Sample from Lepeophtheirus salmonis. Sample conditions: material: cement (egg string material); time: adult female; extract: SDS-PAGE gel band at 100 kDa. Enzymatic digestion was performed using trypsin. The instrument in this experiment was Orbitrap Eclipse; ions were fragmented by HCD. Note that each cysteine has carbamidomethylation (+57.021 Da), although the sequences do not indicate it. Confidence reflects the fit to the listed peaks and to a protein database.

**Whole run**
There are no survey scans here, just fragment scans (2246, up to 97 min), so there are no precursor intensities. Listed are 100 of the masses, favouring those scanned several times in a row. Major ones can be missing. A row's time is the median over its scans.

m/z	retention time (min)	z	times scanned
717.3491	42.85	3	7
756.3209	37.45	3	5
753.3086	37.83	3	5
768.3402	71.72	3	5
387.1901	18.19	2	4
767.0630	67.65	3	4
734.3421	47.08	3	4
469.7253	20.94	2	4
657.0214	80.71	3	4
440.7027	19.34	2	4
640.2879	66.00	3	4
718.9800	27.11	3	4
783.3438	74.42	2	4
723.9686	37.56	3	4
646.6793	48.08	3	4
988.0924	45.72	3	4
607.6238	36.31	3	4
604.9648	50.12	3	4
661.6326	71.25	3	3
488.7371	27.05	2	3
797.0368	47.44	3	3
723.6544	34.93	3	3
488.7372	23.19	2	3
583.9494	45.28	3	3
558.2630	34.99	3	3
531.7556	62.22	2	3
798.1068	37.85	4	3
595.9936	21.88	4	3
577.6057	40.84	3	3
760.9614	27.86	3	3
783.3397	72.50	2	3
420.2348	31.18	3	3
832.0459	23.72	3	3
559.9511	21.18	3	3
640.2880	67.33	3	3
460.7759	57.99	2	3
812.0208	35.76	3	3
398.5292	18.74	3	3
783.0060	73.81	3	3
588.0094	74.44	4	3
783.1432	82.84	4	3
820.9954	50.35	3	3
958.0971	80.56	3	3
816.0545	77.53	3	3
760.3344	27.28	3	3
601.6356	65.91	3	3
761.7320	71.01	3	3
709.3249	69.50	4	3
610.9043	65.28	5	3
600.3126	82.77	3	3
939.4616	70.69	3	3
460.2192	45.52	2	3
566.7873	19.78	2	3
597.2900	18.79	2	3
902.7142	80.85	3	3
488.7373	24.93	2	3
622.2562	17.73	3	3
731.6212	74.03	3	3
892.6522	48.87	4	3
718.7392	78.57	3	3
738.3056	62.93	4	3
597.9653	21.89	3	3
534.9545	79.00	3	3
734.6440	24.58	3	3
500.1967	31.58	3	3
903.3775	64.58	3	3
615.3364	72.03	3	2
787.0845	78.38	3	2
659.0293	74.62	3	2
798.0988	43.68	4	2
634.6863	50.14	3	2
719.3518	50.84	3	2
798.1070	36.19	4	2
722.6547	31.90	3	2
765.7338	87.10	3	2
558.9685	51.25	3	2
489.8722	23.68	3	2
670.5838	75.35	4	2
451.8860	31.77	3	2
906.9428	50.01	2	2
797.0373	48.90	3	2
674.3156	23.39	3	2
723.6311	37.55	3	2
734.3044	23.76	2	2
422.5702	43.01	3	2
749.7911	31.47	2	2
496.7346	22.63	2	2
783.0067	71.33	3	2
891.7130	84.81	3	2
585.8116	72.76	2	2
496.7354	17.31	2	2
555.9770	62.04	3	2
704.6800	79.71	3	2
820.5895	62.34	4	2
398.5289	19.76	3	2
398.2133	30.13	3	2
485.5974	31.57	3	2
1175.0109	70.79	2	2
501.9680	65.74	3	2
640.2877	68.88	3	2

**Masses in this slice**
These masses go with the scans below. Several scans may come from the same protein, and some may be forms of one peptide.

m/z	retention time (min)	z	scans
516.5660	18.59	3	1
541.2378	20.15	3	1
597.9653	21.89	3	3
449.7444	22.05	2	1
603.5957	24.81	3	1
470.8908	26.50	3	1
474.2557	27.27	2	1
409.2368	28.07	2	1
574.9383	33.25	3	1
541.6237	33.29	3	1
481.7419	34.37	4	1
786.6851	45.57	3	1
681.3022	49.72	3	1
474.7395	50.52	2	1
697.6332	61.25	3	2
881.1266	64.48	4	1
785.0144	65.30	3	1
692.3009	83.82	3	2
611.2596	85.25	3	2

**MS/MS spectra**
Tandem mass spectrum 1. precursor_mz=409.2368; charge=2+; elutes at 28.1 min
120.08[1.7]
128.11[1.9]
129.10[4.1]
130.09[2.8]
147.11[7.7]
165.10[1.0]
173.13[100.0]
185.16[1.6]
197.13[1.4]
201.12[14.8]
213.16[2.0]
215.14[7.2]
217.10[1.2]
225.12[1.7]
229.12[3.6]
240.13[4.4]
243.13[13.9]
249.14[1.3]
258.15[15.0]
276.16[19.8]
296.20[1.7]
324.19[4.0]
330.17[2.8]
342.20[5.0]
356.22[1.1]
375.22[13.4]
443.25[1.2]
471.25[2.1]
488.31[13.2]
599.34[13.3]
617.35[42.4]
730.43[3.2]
Sequences that fit: {"SLELVEK": 0.99}
Ion assignments: 129.10 y1-H2O; 130.09 y1-NH3; 147.11 y1; 173.13 a2; 185.16 internal LV-CO; 201.12 b2; 213.16 internal LV; 215.14 internal LE-CO; 225.12 internal LE-H2O; 229.12 internal VE; 243.13 internal LE; 258.15 y2-H2O; 276.16 y2; 324.19 internal ELV-H2O; 330.17 b3; 342.20 internal ELV; 356.22 internal LEL; 375.22 y3; 443.25 b4; 471.25 internal ELVE; 488.31 y4; 599.34 y5-H2O; 617.35 y5; 730.43 y6

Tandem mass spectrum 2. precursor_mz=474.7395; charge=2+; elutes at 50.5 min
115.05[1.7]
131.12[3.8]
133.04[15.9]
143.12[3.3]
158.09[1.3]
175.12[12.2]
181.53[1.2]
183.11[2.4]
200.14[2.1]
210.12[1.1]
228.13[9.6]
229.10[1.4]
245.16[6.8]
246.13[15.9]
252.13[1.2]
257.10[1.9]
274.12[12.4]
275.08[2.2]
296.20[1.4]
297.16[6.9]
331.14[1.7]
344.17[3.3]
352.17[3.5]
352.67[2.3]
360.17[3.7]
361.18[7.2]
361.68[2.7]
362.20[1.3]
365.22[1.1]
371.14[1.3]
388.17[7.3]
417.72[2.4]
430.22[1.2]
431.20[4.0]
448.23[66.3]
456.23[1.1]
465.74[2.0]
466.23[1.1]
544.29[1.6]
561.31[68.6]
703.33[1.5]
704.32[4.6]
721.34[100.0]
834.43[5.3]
Sequences that fit: {"GGLCISWR": 0.99}
Ion assignments: 115.05 b2; 133.04 Imm-C(cam); 158.09 y1-NH3; 175.12 y1; 200.14 a3; 210.12 b3-H2O; 228.13 b3; 246.13 internal LC-CO; 274.12 internal LC; 331.14 internal GLC; 344.17 y2-NH3; 352.17 y5-H2O²⁺; 352.67 y5-NH3²⁺; 360.17 a4; 388.17 b4; 417.72 y6²⁺; 430.22 y3-H2O; 431.20 y3-NH3; 448.23 y3; 465.74 prec-H2O²⁺; 544.29 y4-NH3; 561.31 y4; 703.33 y5-H2O; 704.32 y5-NH3; 721.34 y5; 834.43 y6

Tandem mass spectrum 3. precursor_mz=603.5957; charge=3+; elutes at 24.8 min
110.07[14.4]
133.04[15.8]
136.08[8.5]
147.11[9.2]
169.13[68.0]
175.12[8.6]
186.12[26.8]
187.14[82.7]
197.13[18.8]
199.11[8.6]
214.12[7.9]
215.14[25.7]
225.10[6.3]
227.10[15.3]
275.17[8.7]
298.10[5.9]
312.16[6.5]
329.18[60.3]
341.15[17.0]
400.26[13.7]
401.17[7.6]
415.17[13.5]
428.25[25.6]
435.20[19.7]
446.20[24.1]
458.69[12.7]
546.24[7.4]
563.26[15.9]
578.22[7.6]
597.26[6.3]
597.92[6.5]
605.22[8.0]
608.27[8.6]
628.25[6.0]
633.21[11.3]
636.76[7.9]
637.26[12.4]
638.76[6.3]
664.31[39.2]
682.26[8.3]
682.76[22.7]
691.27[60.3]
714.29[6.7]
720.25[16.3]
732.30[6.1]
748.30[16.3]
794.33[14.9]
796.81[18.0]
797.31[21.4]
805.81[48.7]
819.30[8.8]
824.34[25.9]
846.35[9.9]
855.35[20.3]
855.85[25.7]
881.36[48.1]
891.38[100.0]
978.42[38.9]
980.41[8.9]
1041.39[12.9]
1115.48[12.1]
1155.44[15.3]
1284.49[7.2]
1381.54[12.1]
Sequences that fit: {"TINVPENCGCTQCGAK": 0.99}
Ion assignments: 133.04 Imm-C(cam); 147.11 y1; 186.12 internal NV-CO; 187.14 a2; 197.13 b2-H2O; 199.11 internal PE-CO; 214.12 internal NV; 215.14 b2; 227.10 internal PE; 275.17 y3; 312.16 b3-NH3; 329.18 b3; 341.15 internal PEN; 400.26 a4; 428.25 b4; 435.20 y4; 546.24 y5-NH3; 563.26 y5; 578.22 y10²⁺; 597.92 prec-NH3³⁺; 664.31 y6; 682.26 y12-H2O²⁺; 682.76 y12-NH3²⁺; 691.27 y12²⁺; 824.34 y7; 881.36 y8; 1041.39 y9; 1155.44 y10; 1284.49 y11; 1381.54 y12

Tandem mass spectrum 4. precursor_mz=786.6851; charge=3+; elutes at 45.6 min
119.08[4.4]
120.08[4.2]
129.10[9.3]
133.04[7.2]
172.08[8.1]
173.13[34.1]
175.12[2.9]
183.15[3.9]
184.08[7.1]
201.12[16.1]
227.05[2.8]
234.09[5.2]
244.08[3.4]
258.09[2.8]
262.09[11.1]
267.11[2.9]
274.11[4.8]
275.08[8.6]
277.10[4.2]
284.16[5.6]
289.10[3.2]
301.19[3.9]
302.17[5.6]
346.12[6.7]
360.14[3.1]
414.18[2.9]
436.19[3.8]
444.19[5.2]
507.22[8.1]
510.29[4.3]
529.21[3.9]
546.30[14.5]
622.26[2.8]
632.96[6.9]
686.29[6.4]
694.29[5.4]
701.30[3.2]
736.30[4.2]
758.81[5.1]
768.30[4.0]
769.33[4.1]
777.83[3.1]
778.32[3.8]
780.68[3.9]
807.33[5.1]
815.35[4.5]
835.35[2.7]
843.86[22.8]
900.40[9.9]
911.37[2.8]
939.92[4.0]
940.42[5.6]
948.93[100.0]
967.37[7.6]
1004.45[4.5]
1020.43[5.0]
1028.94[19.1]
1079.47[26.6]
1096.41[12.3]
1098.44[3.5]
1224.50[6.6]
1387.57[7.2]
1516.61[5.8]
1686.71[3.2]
Sequences that fit: {"SLTCPLGLEYKECANDACEK": 0.99}
Ion assignments: 129.10 y1-H2O; 133.04 Imm-C(cam); 173.13 a2; 201.12 b2; 234.09 internal TC-CO; 244.08 internal TC-H2O; 258.09 internal CP; 262.09 internal TC; 284.16 b3-H2O; 302.17 b3; 346.12 internal CAN; 360.14 y6-NH3²⁺; 436.19 y3; 444.19 b4-H2O; 507.22 y4; 510.29 internal PLGLE; 694.29 y11²⁺; 736.30 y6; 758.81 y12²⁺; 780.68 prec-H2O³⁺; 807.33 y7; 815.35 y13²⁺; 835.35 y14-NH3²⁺; 843.86 y14²⁺; 900.40 y15²⁺; 939.92 y16-H2O²⁺; 940.42 y16-NH3²⁺; 948.93 y16²⁺; 967.37 y8; 1020.43 y17-NH3²⁺; 1028.94 y17²⁺; 1079.47 y18²⁺; 1096.41 y9; 1224.50 y10; 1387.57 y11; 1516.61 y12; 1686.71 y14

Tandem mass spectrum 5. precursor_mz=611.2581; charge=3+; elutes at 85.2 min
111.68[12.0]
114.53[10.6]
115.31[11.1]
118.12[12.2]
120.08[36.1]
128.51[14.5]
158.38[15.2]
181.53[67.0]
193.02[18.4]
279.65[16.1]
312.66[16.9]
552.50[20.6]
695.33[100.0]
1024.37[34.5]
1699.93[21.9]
Sequences that fit: {"SPSEDMDDFISSWTSK": 0.60}
Ion assignments: 120.08 Imm-F; 695.33 y6; 1024.37 b9

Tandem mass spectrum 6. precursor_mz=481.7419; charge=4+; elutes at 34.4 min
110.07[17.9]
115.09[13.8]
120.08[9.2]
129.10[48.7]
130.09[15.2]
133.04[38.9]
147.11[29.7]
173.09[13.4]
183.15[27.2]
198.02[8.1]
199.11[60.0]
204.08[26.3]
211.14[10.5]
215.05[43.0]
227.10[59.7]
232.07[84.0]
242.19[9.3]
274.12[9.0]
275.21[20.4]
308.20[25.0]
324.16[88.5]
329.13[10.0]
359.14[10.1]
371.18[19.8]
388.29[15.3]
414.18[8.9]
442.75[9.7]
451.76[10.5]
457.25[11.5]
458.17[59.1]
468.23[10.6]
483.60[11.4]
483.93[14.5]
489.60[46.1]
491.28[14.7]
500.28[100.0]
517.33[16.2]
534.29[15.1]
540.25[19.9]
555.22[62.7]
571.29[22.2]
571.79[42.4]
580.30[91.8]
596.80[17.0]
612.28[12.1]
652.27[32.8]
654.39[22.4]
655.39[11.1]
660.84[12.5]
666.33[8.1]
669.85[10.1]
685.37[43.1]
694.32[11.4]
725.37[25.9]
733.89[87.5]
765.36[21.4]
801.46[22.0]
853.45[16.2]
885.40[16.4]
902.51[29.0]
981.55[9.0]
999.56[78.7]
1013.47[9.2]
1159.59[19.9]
Sequences that fit: {"ACPEPPICPTFHELKK": 0.99}
Ion assignments: 110.07 Imm-H; 120.08 Imm-F; 129.10 y1-H2O; 130.09 y1-NH3; 133.04 Imm-C(cam); 147.11 y1; 183.15 internal PI-CO; 199.11 internal PT; 204.08 a2; 211.14 internal PI; 227.10 internal PE; 232.07 b2; 242.19 internal LK; 274.12 internal IC; 275.21 y2; 308.20 internal PPI; 324.16 internal PEP; 329.13 b3; 359.14 internal CPT; 371.18 internal PIC; 388.29 y3; 414.18 internal FHE; 442.75 y7-H2O²⁺; 451.76 y7²⁺; 457.25 y11³⁺; 458.17 b4; 468.23 internal PPIC; 489.60 y12³⁺; 491.28 y8-H2O²⁺; 500.28 y8²⁺; 517.33 y4; 534.29 internal PEPPI; 555.22 b5; 571.29 y9-H2O²⁺; 571.79 y9-NH3²⁺; 580.30 y9²⁺; 612.28 internal PTFHE; 652.27 b6; 654.39 y5; 666.33 internal PPICPT; 685.37 y11²⁺; 694.32 internal PEPPIC; 725.37 internal PTFHEL; 733.89 y12²⁺; 765.36 b7; 801.46 y6; 902.51 y7; 981.55 y8-H2O; 999.56 y8; 1159.59 y9

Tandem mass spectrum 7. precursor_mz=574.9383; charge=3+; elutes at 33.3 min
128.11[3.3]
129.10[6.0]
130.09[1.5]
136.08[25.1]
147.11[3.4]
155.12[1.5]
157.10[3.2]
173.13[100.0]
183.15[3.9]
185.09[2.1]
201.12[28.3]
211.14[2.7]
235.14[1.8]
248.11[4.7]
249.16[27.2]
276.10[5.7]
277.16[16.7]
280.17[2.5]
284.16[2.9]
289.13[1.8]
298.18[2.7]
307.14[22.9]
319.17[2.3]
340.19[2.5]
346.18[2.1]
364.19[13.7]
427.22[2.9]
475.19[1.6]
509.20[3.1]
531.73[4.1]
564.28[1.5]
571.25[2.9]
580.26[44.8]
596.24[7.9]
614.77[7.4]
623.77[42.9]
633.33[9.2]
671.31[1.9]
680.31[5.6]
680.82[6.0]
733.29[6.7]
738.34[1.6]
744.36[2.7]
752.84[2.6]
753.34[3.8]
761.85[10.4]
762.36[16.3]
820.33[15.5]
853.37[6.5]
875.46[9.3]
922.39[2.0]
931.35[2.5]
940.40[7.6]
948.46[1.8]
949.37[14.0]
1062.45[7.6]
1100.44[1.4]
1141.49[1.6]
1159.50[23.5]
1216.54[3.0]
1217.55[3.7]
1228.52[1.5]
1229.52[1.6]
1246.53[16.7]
Sequences that fit: {"TVYLSPLESHSSDCK": 0.99}
Ion assignments: 129.10 y1-H2O; 130.09 y1-NH3; 136.08 Imm-Y; 147.11 y1; 157.10 internal SP-CO; 173.13 a2; 183.15 internal PL-CO; 185.09 internal SP; 201.12 b2; 211.14 internal PL; 249.16 internal YL-CO; 277.16 internal YL; 280.17 internal LSP-H2O; 289.13 y2-H2O; 298.18 internal LSP; 307.14 y2; 340.19 internal PLE; 346.18 b3-H2O; 364.19 b3; 427.22 internal SPLE; 475.19 y8²⁺; 509.20 y4; 531.73 y9²⁺; 571.25 y10-H2O²⁺; 580.26 y10²⁺; 596.24 y5; 614.77 y11-H2O²⁺; 623.77 y11²⁺; 671.31 y12-H2O²⁺; 680.31 y12²⁺; 680.82 y12²⁺ M+1; 733.29 y6; 752.84 y13-H2O²⁺; 753.34 y13-H2O²⁺ M+1; 761.85 y13²⁺; 820.33 y7; 931.35 y8-H2O; 949.37 y8; 1062.45 y9; 1141.49 y10-H2O; 1159.50 y10; 1228.52 y11-H2O; 1229.52 y11-NH3; 1246.53 y11

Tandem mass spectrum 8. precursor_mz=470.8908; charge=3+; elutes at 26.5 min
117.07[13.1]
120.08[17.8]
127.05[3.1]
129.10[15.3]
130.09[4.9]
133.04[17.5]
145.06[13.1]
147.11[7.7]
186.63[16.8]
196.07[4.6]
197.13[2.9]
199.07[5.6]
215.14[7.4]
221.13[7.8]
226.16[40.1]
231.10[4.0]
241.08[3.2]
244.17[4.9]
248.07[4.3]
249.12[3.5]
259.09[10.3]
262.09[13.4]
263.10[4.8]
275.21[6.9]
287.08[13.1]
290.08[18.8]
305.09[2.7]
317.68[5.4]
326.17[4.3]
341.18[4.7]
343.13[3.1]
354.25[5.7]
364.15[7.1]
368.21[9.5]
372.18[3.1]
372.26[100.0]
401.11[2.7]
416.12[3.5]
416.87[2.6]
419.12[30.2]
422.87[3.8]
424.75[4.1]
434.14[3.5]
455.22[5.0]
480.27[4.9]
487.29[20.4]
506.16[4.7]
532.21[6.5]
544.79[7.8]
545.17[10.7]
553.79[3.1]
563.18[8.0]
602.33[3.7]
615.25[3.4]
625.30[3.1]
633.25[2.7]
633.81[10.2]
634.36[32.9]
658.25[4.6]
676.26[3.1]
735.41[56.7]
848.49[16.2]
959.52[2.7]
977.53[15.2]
Sequences that fit: {"GSCEEITFDPKK": 0.99}
Ion assignments: 117.07 a2; 120.08 Imm-F; 127.05 b2-H2O; 129.10 y1-H2O; 130.09 y1-NH3; 133.04 Imm-C(cam); 145.06 b2; 147.11 y1; 186.63 y3²⁺; 197.13 internal IT-H2O; 215.14 internal IT; 221.13 internal TF-CO; 226.16 internal PK; 231.10 internal EE-CO; 241.08 internal EE-H2O; 248.07 internal SC; 249.12 internal TF; 259.09 internal EE; 262.09 internal CE-CO; 263.10 internal FD; 275.21 y2; 287.08 b3-H2O; 290.08 internal CE; 305.09 b3; 317.68 y5²⁺; 341.18 internal DPK; 354.25 y3-H2O; 364.15 internal TFD; 368.21 y6²⁺; 372.18 internal EEI; 372.26 y3; 401.11 internal CEE-H2O; 416.12 b4-H2O; 419.12 internal CEE; 422.87 y10³⁺; 424.75 y7²⁺; 434.14 b4; 480.27 y8-H2O²⁺; 487.29 y4; 506.16 internal SCEE; 532.21 internal CEEI; 544.79 y9-H2O²⁺; 545.17 b5-H2O; 553.79 y9²⁺; 563.18 b5; 625.30 y10-NH3²⁺; 633.81 y10²⁺; 634.36 y5; 658.25 b6-H2O; 676.26 b6; 735.41 y6; 848.49 y7; 959.52 y8-H2O; 977.53 y8

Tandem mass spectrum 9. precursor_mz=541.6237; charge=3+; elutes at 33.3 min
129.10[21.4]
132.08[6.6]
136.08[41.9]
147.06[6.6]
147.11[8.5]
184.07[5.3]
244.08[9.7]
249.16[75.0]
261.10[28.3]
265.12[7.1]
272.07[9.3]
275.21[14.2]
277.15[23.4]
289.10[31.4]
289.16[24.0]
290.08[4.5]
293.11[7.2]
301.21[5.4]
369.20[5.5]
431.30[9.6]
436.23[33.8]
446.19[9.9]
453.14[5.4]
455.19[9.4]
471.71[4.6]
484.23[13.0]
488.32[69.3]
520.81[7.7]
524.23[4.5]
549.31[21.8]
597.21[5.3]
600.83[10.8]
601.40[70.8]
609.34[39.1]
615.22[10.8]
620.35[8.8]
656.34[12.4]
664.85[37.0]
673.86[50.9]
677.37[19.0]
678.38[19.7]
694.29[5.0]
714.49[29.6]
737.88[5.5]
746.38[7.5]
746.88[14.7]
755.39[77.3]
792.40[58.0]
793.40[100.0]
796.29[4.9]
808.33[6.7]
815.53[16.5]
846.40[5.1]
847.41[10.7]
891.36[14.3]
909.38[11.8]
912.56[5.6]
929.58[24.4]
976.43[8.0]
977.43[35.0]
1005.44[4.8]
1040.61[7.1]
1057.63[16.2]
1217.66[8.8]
Sequences that fit: {"IYECQNTLLGGVKK": 0.99}
Ion assignments: 129.10 y1-H2O; 136.08 Imm-Y; 147.11 y1; 249.16 a2; 261.10 internal CQ-CO; 265.12 internal YE-CO; 272.07 internal EC-H2O; 275.21 y2; 277.15 b2; 289.10 internal CQ; 290.08 internal EC; 293.11 internal YE; 301.21 y6²⁺; 431.30 y4; 453.14 internal YEC; 488.32 y5; 520.81 y10-NH3²⁺; 600.83 y11-NH3²⁺; 601.40 y6; 609.34 y11²⁺; 664.85 y12-H2O²⁺; 673.86 y12²⁺; 694.29 b5; 714.49 y7; 746.38 y13-H2O²⁺; 746.88 y13-NH3²⁺; 755.39 y13²⁺; 808.33 b6; 815.53 y8; 891.36 b7-H2O; 909.38 b7; 912.56 y9-NH3; 929.58 y9; 1005.44 b8-NH3; 1040.61 y10-NH3; 1057.63 y10; 1217.66 y11

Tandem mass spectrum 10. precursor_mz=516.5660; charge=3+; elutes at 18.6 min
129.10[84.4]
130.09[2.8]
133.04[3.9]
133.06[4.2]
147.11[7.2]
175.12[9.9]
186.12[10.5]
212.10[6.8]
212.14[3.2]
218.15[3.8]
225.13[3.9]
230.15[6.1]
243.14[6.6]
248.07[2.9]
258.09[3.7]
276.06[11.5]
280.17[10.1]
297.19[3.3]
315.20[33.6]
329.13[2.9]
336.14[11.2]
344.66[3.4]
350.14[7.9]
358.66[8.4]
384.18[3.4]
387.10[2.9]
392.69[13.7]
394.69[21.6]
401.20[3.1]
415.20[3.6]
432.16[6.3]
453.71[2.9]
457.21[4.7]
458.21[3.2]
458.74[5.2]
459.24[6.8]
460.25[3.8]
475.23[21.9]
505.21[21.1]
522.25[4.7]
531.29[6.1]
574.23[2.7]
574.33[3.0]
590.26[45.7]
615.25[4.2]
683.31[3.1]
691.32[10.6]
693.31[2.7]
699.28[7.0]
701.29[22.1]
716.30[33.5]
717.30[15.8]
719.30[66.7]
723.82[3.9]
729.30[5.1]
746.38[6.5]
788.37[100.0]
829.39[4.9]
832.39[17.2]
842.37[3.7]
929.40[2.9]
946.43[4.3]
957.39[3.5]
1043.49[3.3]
Sequences that fit: {"TKDCPNIEDCPAK": 0.99}
Ion assignments: 129.10 y1-H2O; 130.09 y1-NH3; 133.04 Imm-C(cam); 147.11 y1; 212.10 internal PN; 212.14 b2-H2O; 218.15 y2; 230.15 b2; 248.07 internal DC-CO; 258.09 internal CP; 276.06 internal DC; 297.19 y3-H2O; 315.20 y3; 329.13 internal CPA; 350.14 b6-NH3²⁺; 358.66 b6²⁺; 415.20 b7²⁺; 458.21 y4-NH3; 475.23 y4; 505.21 b4; 522.25 y9²⁺; 590.26 y5; 699.28 b6-NH3; 701.29 b12²⁺; 716.30 b6; 719.30 y6; 723.82 y12²⁺; 829.39 b7; 832.39 y7; 929.40 y8-NH3; 946.43 y8; 1043.49 y9

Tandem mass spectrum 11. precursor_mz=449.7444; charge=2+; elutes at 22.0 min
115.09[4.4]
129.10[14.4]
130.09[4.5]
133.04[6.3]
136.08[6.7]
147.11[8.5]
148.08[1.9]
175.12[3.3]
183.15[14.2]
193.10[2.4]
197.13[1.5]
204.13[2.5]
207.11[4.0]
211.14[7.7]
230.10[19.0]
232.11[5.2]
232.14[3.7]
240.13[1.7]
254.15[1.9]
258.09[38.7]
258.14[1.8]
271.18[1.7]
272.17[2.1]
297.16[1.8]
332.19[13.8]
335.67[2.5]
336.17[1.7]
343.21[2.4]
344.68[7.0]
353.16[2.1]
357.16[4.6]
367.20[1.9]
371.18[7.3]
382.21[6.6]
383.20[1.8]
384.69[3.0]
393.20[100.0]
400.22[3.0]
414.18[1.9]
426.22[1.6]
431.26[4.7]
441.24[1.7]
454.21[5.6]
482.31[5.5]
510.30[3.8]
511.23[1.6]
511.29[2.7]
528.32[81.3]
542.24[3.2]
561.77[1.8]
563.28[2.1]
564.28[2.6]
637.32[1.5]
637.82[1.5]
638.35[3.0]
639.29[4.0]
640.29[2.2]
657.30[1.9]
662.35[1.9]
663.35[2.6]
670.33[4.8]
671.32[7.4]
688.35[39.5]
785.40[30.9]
Sequences that fit: {"LPCPVGQK": 0.99}
Ion assignments: 129.10 y1-H2O; 130.09 y1-NH3; 133.04 Imm-C(cam); 147.11 y1; 183.15 a2; 197.13 internal PV; 211.14 b2; 230.10 internal PC-CO; 254.15 internal PVG; 258.09 internal PC; 258.14 y2-NH3; 332.19 y3; 344.68 y6²⁺; 353.16 b3-H2O; 357.16 internal CPV; 371.18 b3; 382.21 internal PVGQ; 384.69 y7-NH3²⁺; 393.20 y7²⁺; 414.18 internal CPVG; 431.26 y4; 454.21 internal PCPV; 511.23 internal PCPVG; 511.29 y5-NH3; 528.32 y5; 639.29 internal PCPVGQ; 671.32 y6-NH3; 688.35 y6; 785.40 y7

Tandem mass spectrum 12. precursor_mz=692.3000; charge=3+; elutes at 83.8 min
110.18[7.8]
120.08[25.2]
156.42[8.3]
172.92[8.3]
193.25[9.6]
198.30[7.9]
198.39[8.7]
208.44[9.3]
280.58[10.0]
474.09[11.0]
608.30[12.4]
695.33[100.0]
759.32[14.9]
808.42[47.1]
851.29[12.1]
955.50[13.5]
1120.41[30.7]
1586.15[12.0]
Sequences that fit: {"DKSPSEDMDDFISSWTSK": 0.90}
Ion assignments: 120.08 Imm-F; 608.30 y5; 695.33 y6; 759.32 b7; 808.42 y7; 955.50 y8; 1120.41 b10

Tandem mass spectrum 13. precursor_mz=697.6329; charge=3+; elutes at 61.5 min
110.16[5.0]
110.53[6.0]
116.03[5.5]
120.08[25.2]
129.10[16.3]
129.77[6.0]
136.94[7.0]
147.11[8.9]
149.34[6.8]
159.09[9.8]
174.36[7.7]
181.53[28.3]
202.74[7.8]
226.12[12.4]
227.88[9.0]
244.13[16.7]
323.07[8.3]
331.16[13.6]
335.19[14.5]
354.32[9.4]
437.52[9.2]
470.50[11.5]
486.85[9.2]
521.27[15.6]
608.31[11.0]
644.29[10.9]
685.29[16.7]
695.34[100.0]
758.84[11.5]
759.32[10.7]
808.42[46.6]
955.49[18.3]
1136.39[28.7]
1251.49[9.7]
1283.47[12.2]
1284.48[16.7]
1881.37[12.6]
Compared with scan 12, the neutral mass is about 16.00 Da heavier. The peaks in common include scan 12's b7, y5, y6, y7 and y8. Shifted by that mass: that scan's b10 to 1136.39.
Sequences that fit: {"DKSPSEDM(+15.99)DDFISSWTSK": 0.99}
Ion assignments: 120.08 Imm-F; 129.10 y1-H2O; 147.11 y1; 159.09 y3-H2O²⁺; 226.12 b2-H2O; 244.13 b2; 331.16 b3; 335.19 y3; 521.27 y4; 608.31 y5; 644.29 b6; 695.34 y6; 759.32 b7; 808.42 y7; 955.49 y8; 1136.39 b10; 1283.47 b11; 1284.48 b11 M+1

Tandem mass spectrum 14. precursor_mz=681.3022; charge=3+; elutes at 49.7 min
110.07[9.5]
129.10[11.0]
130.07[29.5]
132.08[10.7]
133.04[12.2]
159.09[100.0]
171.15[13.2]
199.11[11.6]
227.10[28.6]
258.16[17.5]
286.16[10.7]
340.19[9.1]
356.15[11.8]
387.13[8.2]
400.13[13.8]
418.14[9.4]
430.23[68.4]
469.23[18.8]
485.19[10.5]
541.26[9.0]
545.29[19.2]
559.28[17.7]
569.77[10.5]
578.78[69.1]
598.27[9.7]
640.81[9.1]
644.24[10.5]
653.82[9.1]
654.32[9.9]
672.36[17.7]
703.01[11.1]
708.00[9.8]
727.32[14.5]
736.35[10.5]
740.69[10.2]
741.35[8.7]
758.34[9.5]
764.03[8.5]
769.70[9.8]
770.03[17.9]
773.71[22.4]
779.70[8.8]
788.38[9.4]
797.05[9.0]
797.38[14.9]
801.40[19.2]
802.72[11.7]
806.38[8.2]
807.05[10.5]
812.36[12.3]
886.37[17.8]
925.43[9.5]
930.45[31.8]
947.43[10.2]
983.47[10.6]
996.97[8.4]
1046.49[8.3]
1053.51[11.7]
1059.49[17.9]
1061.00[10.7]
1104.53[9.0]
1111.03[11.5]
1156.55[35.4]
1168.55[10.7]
Sequences that fit: {"EQCPELEPEEELEPGEK": 0.99}
Ion assignments: 129.10 y1-H2O; 133.04 Imm-C(cam); 340.19 internal PEL; 356.15 internal EPE; 387.13 internal CPE; 400.13 b3-H2O; 418.14 b3; 430.23 y4; 469.23 internal PELE; 485.19 internal EPEE; 541.26 y5-H2O; 559.28 y5; 569.77 y10-H2O²⁺; 578.78 y10²⁺; 644.24 b5; 672.36 y6; 801.40 y7; 886.37 b7; 930.45 y8; 1059.49 y9; 1156.55 y10

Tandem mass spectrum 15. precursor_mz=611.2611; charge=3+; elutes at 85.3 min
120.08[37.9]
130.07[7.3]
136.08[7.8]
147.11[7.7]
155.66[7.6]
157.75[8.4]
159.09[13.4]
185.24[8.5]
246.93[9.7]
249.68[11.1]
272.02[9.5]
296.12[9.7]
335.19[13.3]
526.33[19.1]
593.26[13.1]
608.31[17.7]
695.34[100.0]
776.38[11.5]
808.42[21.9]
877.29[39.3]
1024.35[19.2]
Compared with scan 12, this peptide measures about 243.12 Da lighter. Shared peaks include that scan's y5, y6 and y7. Moved by the same mass: scan 12's b10 to 877.29 (b8 here).
Sequences that fit: {"SPSEDMDDFISSWTSK": 0.90}
Ion assignments: 120.08 Imm-F; 147.11 y1; 159.09 y3-H2O²⁺; 335.19 y3; 608.31 y5; 695.34 y6; 808.42 y7; 877.29 b8; 1024.35 b9

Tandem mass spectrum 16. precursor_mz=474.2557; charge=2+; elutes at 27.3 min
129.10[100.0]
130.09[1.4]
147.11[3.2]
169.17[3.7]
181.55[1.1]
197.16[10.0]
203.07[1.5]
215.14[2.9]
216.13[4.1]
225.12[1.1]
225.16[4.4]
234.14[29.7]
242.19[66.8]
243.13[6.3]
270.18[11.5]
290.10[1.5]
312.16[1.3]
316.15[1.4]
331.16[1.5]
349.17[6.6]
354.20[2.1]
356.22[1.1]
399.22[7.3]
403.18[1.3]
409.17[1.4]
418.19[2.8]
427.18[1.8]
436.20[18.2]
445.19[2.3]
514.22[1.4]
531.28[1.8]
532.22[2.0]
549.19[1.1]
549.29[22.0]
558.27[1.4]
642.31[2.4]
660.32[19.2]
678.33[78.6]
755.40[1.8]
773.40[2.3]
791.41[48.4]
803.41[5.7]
Sequences that fit: {"VGLELSSDK": 0.65, "VLGELSSDK": 0.10}
The order of two neighbouring residues is in doubt.
Ion assignments, taking the likeliest candidate: 129.10 a2; 130.09 y1-NH3; 147.11 y1; 203.07 internal SD; 215.14 internal LE-CO; 225.12 internal LE-H2O; 242.19 a3; 243.13 internal LE; 270.18 b3; 290.10 internal SSD; 331.16 y3-H2O; 349.17 y3; 356.22 internal LEL; 399.22 b4; 403.18 internal LSSD; 418.19 y4-H2O; 436.20 y4; 531.28 y5-H2O; 549.29 y5; 660.32 y6-H2O; 678.33 y6; 773.40 y7-H2O; 791.41 y7

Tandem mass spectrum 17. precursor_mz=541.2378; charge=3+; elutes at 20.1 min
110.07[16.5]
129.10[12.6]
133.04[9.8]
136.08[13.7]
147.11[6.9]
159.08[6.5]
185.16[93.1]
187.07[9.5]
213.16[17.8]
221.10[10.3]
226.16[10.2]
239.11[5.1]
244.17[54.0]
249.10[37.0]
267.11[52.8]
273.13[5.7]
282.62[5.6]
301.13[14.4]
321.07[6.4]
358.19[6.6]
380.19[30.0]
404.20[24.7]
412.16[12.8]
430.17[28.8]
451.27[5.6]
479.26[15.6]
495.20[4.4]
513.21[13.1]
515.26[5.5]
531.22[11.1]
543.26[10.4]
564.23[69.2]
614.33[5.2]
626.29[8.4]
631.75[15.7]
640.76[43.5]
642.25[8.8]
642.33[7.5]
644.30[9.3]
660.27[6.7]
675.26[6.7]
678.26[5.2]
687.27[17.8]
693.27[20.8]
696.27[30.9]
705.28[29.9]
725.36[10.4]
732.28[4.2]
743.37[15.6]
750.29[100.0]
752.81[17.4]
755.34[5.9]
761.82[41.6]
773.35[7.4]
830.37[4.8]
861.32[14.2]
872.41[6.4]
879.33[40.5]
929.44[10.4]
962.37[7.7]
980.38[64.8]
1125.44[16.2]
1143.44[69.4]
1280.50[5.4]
Sequences that fit: {"VIEHYTEGECCPK": 0.99}
Ion assignments: 110.07 Imm-H; 129.10 y1-H2O; 133.04 Imm-C(cam); 136.08 Imm-Y; 147.11 y1; 159.08 internal EG-CO; 185.16 a2; 187.07 internal EG; 213.16 b2; 226.16 y2-H2O; 239.11 internal EH-CO; 244.17 y2; 249.10 internal EH-H2O; 267.11 internal EH; 273.13 internal HY-CO; 282.62 y4²⁺; 301.13 internal HY; 321.07 internal CC; 380.19 internal IEH; 404.20 y3; 412.16 internal EHY-H2O; 430.17 internal EHY; 451.27 a4; 479.26 b4; 531.22 internal EHYT; 543.26 internal IEHY; 564.23 y4; 631.75 y10-H2O²⁺; 640.76 y10²⁺; 675.26 y5-H2O; 693.27 y5; 696.27 y11-H2O²⁺; 705.28 y11²⁺; 725.36 b6-H2O; 732.28 y6-H2O; 743.37 b6; 750.29 y6; 752.81 y12-H2O²⁺; 761.82 y12²⁺; 861.32 y7-H2O; 872.41 b7; 879.33 y7; 929.44 b8; 962.37 y8-H2O; 980.38 y8; 1125.44 y9-H2O; 1143.44 y9; 1280.50 y10

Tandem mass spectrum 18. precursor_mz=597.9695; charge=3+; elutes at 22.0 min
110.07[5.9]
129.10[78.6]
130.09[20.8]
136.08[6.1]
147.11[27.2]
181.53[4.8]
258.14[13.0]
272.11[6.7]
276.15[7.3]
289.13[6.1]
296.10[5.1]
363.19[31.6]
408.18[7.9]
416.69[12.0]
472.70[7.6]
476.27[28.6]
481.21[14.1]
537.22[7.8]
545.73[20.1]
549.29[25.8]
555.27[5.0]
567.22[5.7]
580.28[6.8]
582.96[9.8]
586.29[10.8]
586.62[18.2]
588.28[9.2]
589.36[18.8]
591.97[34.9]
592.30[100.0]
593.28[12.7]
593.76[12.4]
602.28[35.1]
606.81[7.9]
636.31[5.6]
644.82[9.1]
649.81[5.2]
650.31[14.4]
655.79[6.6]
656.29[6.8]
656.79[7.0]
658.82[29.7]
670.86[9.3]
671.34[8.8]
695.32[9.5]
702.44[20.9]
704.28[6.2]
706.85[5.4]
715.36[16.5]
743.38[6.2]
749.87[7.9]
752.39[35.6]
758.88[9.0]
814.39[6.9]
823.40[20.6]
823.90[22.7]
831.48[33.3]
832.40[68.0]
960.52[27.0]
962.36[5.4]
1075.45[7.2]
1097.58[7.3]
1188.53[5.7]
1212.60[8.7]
Sequences that fit: {"KCYKDHEELILSEK": 0.99}
Ion assignments: 110.07 Imm-H; 129.10 y1-H2O; 130.09 y1-NH3; 136.08 Imm-Y; 147.11 y1; 258.14 y2-H2O; 272.11 b2-NH3; 276.15 y2; 289.13 b2; 363.19 y3; 408.18 b6-NH3²⁺; 416.69 b6²⁺; 472.70 b7-NH3²⁺; 476.27 y4; 481.21 b7²⁺; 537.22 b8-NH3²⁺; 545.73 b8²⁺; 549.29 y9²⁺; 555.27 y13³⁺; 567.22 internal CYKD; 589.36 y5; 591.97 prec-H2O³⁺; 592.30 prec-NH3³⁺; 593.76 b9-NH3²⁺; 602.28 b9²⁺; 606.81 y10²⁺; 649.81 b10-H2O²⁺; 650.31 b10-NH3²⁺; 658.82 b10²⁺; 670.86 y11²⁺; 695.32 b5; 702.44 y6; 706.85 b11-NH3²⁺; 715.36 b11²⁺; 743.38 y12-H2O²⁺; 749.87 b12-H2O²⁺; 752.39 y12²⁺; 758.88 b12²⁺; 814.39 b13-H2O²⁺; 823.40 b13²⁺; 823.90 y13-NH3²⁺; 831.48 y7; 832.40 y13²⁺; 960.52 y8; 1097.58 y9; 1212.60 y10

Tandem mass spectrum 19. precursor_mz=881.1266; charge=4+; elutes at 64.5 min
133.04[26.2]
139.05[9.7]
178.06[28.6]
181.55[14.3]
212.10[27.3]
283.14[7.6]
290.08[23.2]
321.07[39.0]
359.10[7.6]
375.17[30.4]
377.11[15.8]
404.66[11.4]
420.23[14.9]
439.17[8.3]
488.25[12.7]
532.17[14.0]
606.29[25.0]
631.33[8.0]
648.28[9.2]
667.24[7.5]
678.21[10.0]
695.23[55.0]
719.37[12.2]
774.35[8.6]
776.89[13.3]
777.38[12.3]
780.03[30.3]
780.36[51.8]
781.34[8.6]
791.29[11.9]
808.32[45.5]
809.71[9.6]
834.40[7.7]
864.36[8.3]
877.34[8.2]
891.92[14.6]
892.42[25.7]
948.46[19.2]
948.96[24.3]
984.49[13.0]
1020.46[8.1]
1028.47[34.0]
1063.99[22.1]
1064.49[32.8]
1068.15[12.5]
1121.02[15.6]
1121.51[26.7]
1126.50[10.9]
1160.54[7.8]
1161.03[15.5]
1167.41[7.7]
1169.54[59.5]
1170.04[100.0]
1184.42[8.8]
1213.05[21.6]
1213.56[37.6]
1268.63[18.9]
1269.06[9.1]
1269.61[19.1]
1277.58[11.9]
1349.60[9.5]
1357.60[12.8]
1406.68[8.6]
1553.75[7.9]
Sequences that fit: {"CCPNYICESPNACIDDFHGNLHQIGESWK": 0.99}
Ion assignments: 133.04 a1; 212.10 internal PN; 283.14 internal PNA; 290.08 internal CE; 321.07 b2; 359.10 internal CES-H2O; 375.17 internal PNY; 377.11 internal CES; 420.23 y3; 488.25 internal PNYI; 532.17 b4; 606.29 y5; 667.24 a5; 678.21 b5-NH3; 695.23 b5; 719.37 y6; 776.89 y13²⁺; 780.03 y20³⁺; 780.36 y20³⁺ M+1; 791.29 b6-NH3; 808.32 b6; 834.40 y14²⁺; 891.92 y15²⁺; 892.42 y15²⁺ M+1; 948.46 y16²⁺; 948.96 y16²⁺ M+1; 984.49 y8; 1028.47 y17²⁺; 1063.99 y18²⁺; 1064.49 y18²⁺ M+1; 1121.02 y19²⁺; 1121.51 y19²⁺ M+1; 1160.54 y20-H2O²⁺; 1161.03 y20-NH3²⁺; 1169.54 y20²⁺; 1170.04 y20²⁺ M+1; 1184.42 b9; 1213.05 y21²⁺; 1213.56 y21²⁺ M+1; 1268.63 y11; 1269.06 y22-NH3²⁺; 1277.58 y22²⁺; 1357.60 y23²⁺

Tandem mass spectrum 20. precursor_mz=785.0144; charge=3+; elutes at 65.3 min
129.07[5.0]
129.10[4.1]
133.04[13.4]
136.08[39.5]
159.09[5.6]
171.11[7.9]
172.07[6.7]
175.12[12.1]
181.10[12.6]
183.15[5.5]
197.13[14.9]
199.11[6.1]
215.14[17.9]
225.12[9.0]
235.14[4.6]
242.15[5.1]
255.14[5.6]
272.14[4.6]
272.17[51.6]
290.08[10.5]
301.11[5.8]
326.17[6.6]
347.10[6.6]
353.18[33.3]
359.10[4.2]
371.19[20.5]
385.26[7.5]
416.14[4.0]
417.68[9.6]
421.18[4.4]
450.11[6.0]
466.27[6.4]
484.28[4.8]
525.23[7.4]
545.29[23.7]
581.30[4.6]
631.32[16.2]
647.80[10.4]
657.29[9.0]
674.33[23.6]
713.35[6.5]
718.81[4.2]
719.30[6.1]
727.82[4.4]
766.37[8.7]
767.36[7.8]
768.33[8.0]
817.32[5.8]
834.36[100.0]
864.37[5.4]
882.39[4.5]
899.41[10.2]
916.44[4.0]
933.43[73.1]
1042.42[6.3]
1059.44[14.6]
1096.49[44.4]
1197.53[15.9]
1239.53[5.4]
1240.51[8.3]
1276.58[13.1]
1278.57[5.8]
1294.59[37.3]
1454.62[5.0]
Sequences that fit: {"EIQLDNADCPTYVCECIPR": 0.99}
Ion assignments: 133.04 Imm-C(cam); 136.08 Imm-Y; 171.11 internal PT-CO; 175.12 y1; 181.10 internal PT-H2O; 199.11 internal PT; 215.14 a2; 225.12 b2-H2O; 242.15 internal IQ; 255.14 y2-NH3; 272.17 y2; 290.08 internal CE; 301.11 internal DNA; 347.10 internal ADC; 353.18 b3-H2O; 371.19 b3; 385.26 y3; 416.14 internal DNAD; 417.68 y6²⁺; 450.11 internal CEC; 466.27 b4-H2O; 484.28 b4; 545.29 y4; 581.30 b5-H2O; 647.80 y10²⁺; 674.33 y5; 713.35 b6; 718.81 y11-H2O²⁺; 719.30 y11-NH3²⁺; 727.82 y11²⁺; 766.37 b7-H2O; 767.36 b7-NH3; 834.36 y6; 899.41 b8; 933.43 y7; 1042.42 b9-NH3; 1059.44 b9; 1096.49 y8; 1197.53 y9; 1239.53 b11-H2O; 1240.51 b11-NH3; 1276.58 y10-H2O; 1294.59 y10; 1454.62 y11

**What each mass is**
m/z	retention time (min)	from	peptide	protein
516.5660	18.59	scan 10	TKDCPNIEDCPAK	hypothetical protein (A0A817FCE1)
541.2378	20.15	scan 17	VIEHYTEGECCPK	hypothetical protein (A0A817FCE1)
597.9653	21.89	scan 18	KCYKDHEELILSEK	hypothetical protein (A0A817FCE1)
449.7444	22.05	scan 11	LPCPVGQK	hypothetical protein (A0A817FCE1)
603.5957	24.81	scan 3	TINVPENCGCTQCGAK	hypothetical protein (A0A817FCE1)
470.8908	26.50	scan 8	GSCEEITFDPKK	hypothetical protein (A0A817FCE1)
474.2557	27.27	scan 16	VGLELSSDK (uncertain)	-
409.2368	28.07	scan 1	SLELVEK	hypothetical protein (A0A817FCE1)
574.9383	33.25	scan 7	TVYLSPLESHSSDCK	hypothetical protein (A0A817FCE1)
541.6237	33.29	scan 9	IYECQNTLLGGVKK	hypothetical protein (A0A817FCE1)
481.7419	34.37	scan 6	ACPEPPICPTFHELKK	hypothetical protein (A0A817FCE1)
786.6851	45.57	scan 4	SLTCPLGLEYKECANDACEK	hypothetical protein (A0A817FCE1)
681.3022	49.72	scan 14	EQCPELEPEEELEPGEK	hypothetical protein (A0A817FCE1)
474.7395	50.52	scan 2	GGLCISWR	hypothetical protein (A0A817FCE1)
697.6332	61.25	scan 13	DKSPSEDM(+15.99)DDFISSWTSK	hypothetical protein (A0A817FCE1)
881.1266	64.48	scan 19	CCPNYICESPNACIDDFHGNLHQIGESWK	hypothetical protein (A0A817FCE1)
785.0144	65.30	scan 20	EIQLDNADCPTYVCECIPR	hypothetical protein (A0A817FCE1)
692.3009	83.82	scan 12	DKSPSEDMDDFISSWTSK	hypothetical protein (A0A817FCE1)
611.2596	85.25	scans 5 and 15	SPSEDMDDFISSWTSK	hypothetical protein (A0A817FCE1)

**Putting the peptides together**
- Scans 1, 2, 3, 4, 6, 7, 8, 9, 10, 11, 12, 13, 14, 15, 17, 18, 19 and 20: 17 peptides of hypothetical protein (LSAA_262, A0A817FCE1). These scans cover residues 3029-3046, 3121-3128, 3136-3155, 3250-3270, 3296-3331, 3351-3366, 3371-3399, 3479-3499, 3548-3574, 3594-3605, 3640-3654 and 3679-3694 of its 3767 residues. Scan 5 may belong here too.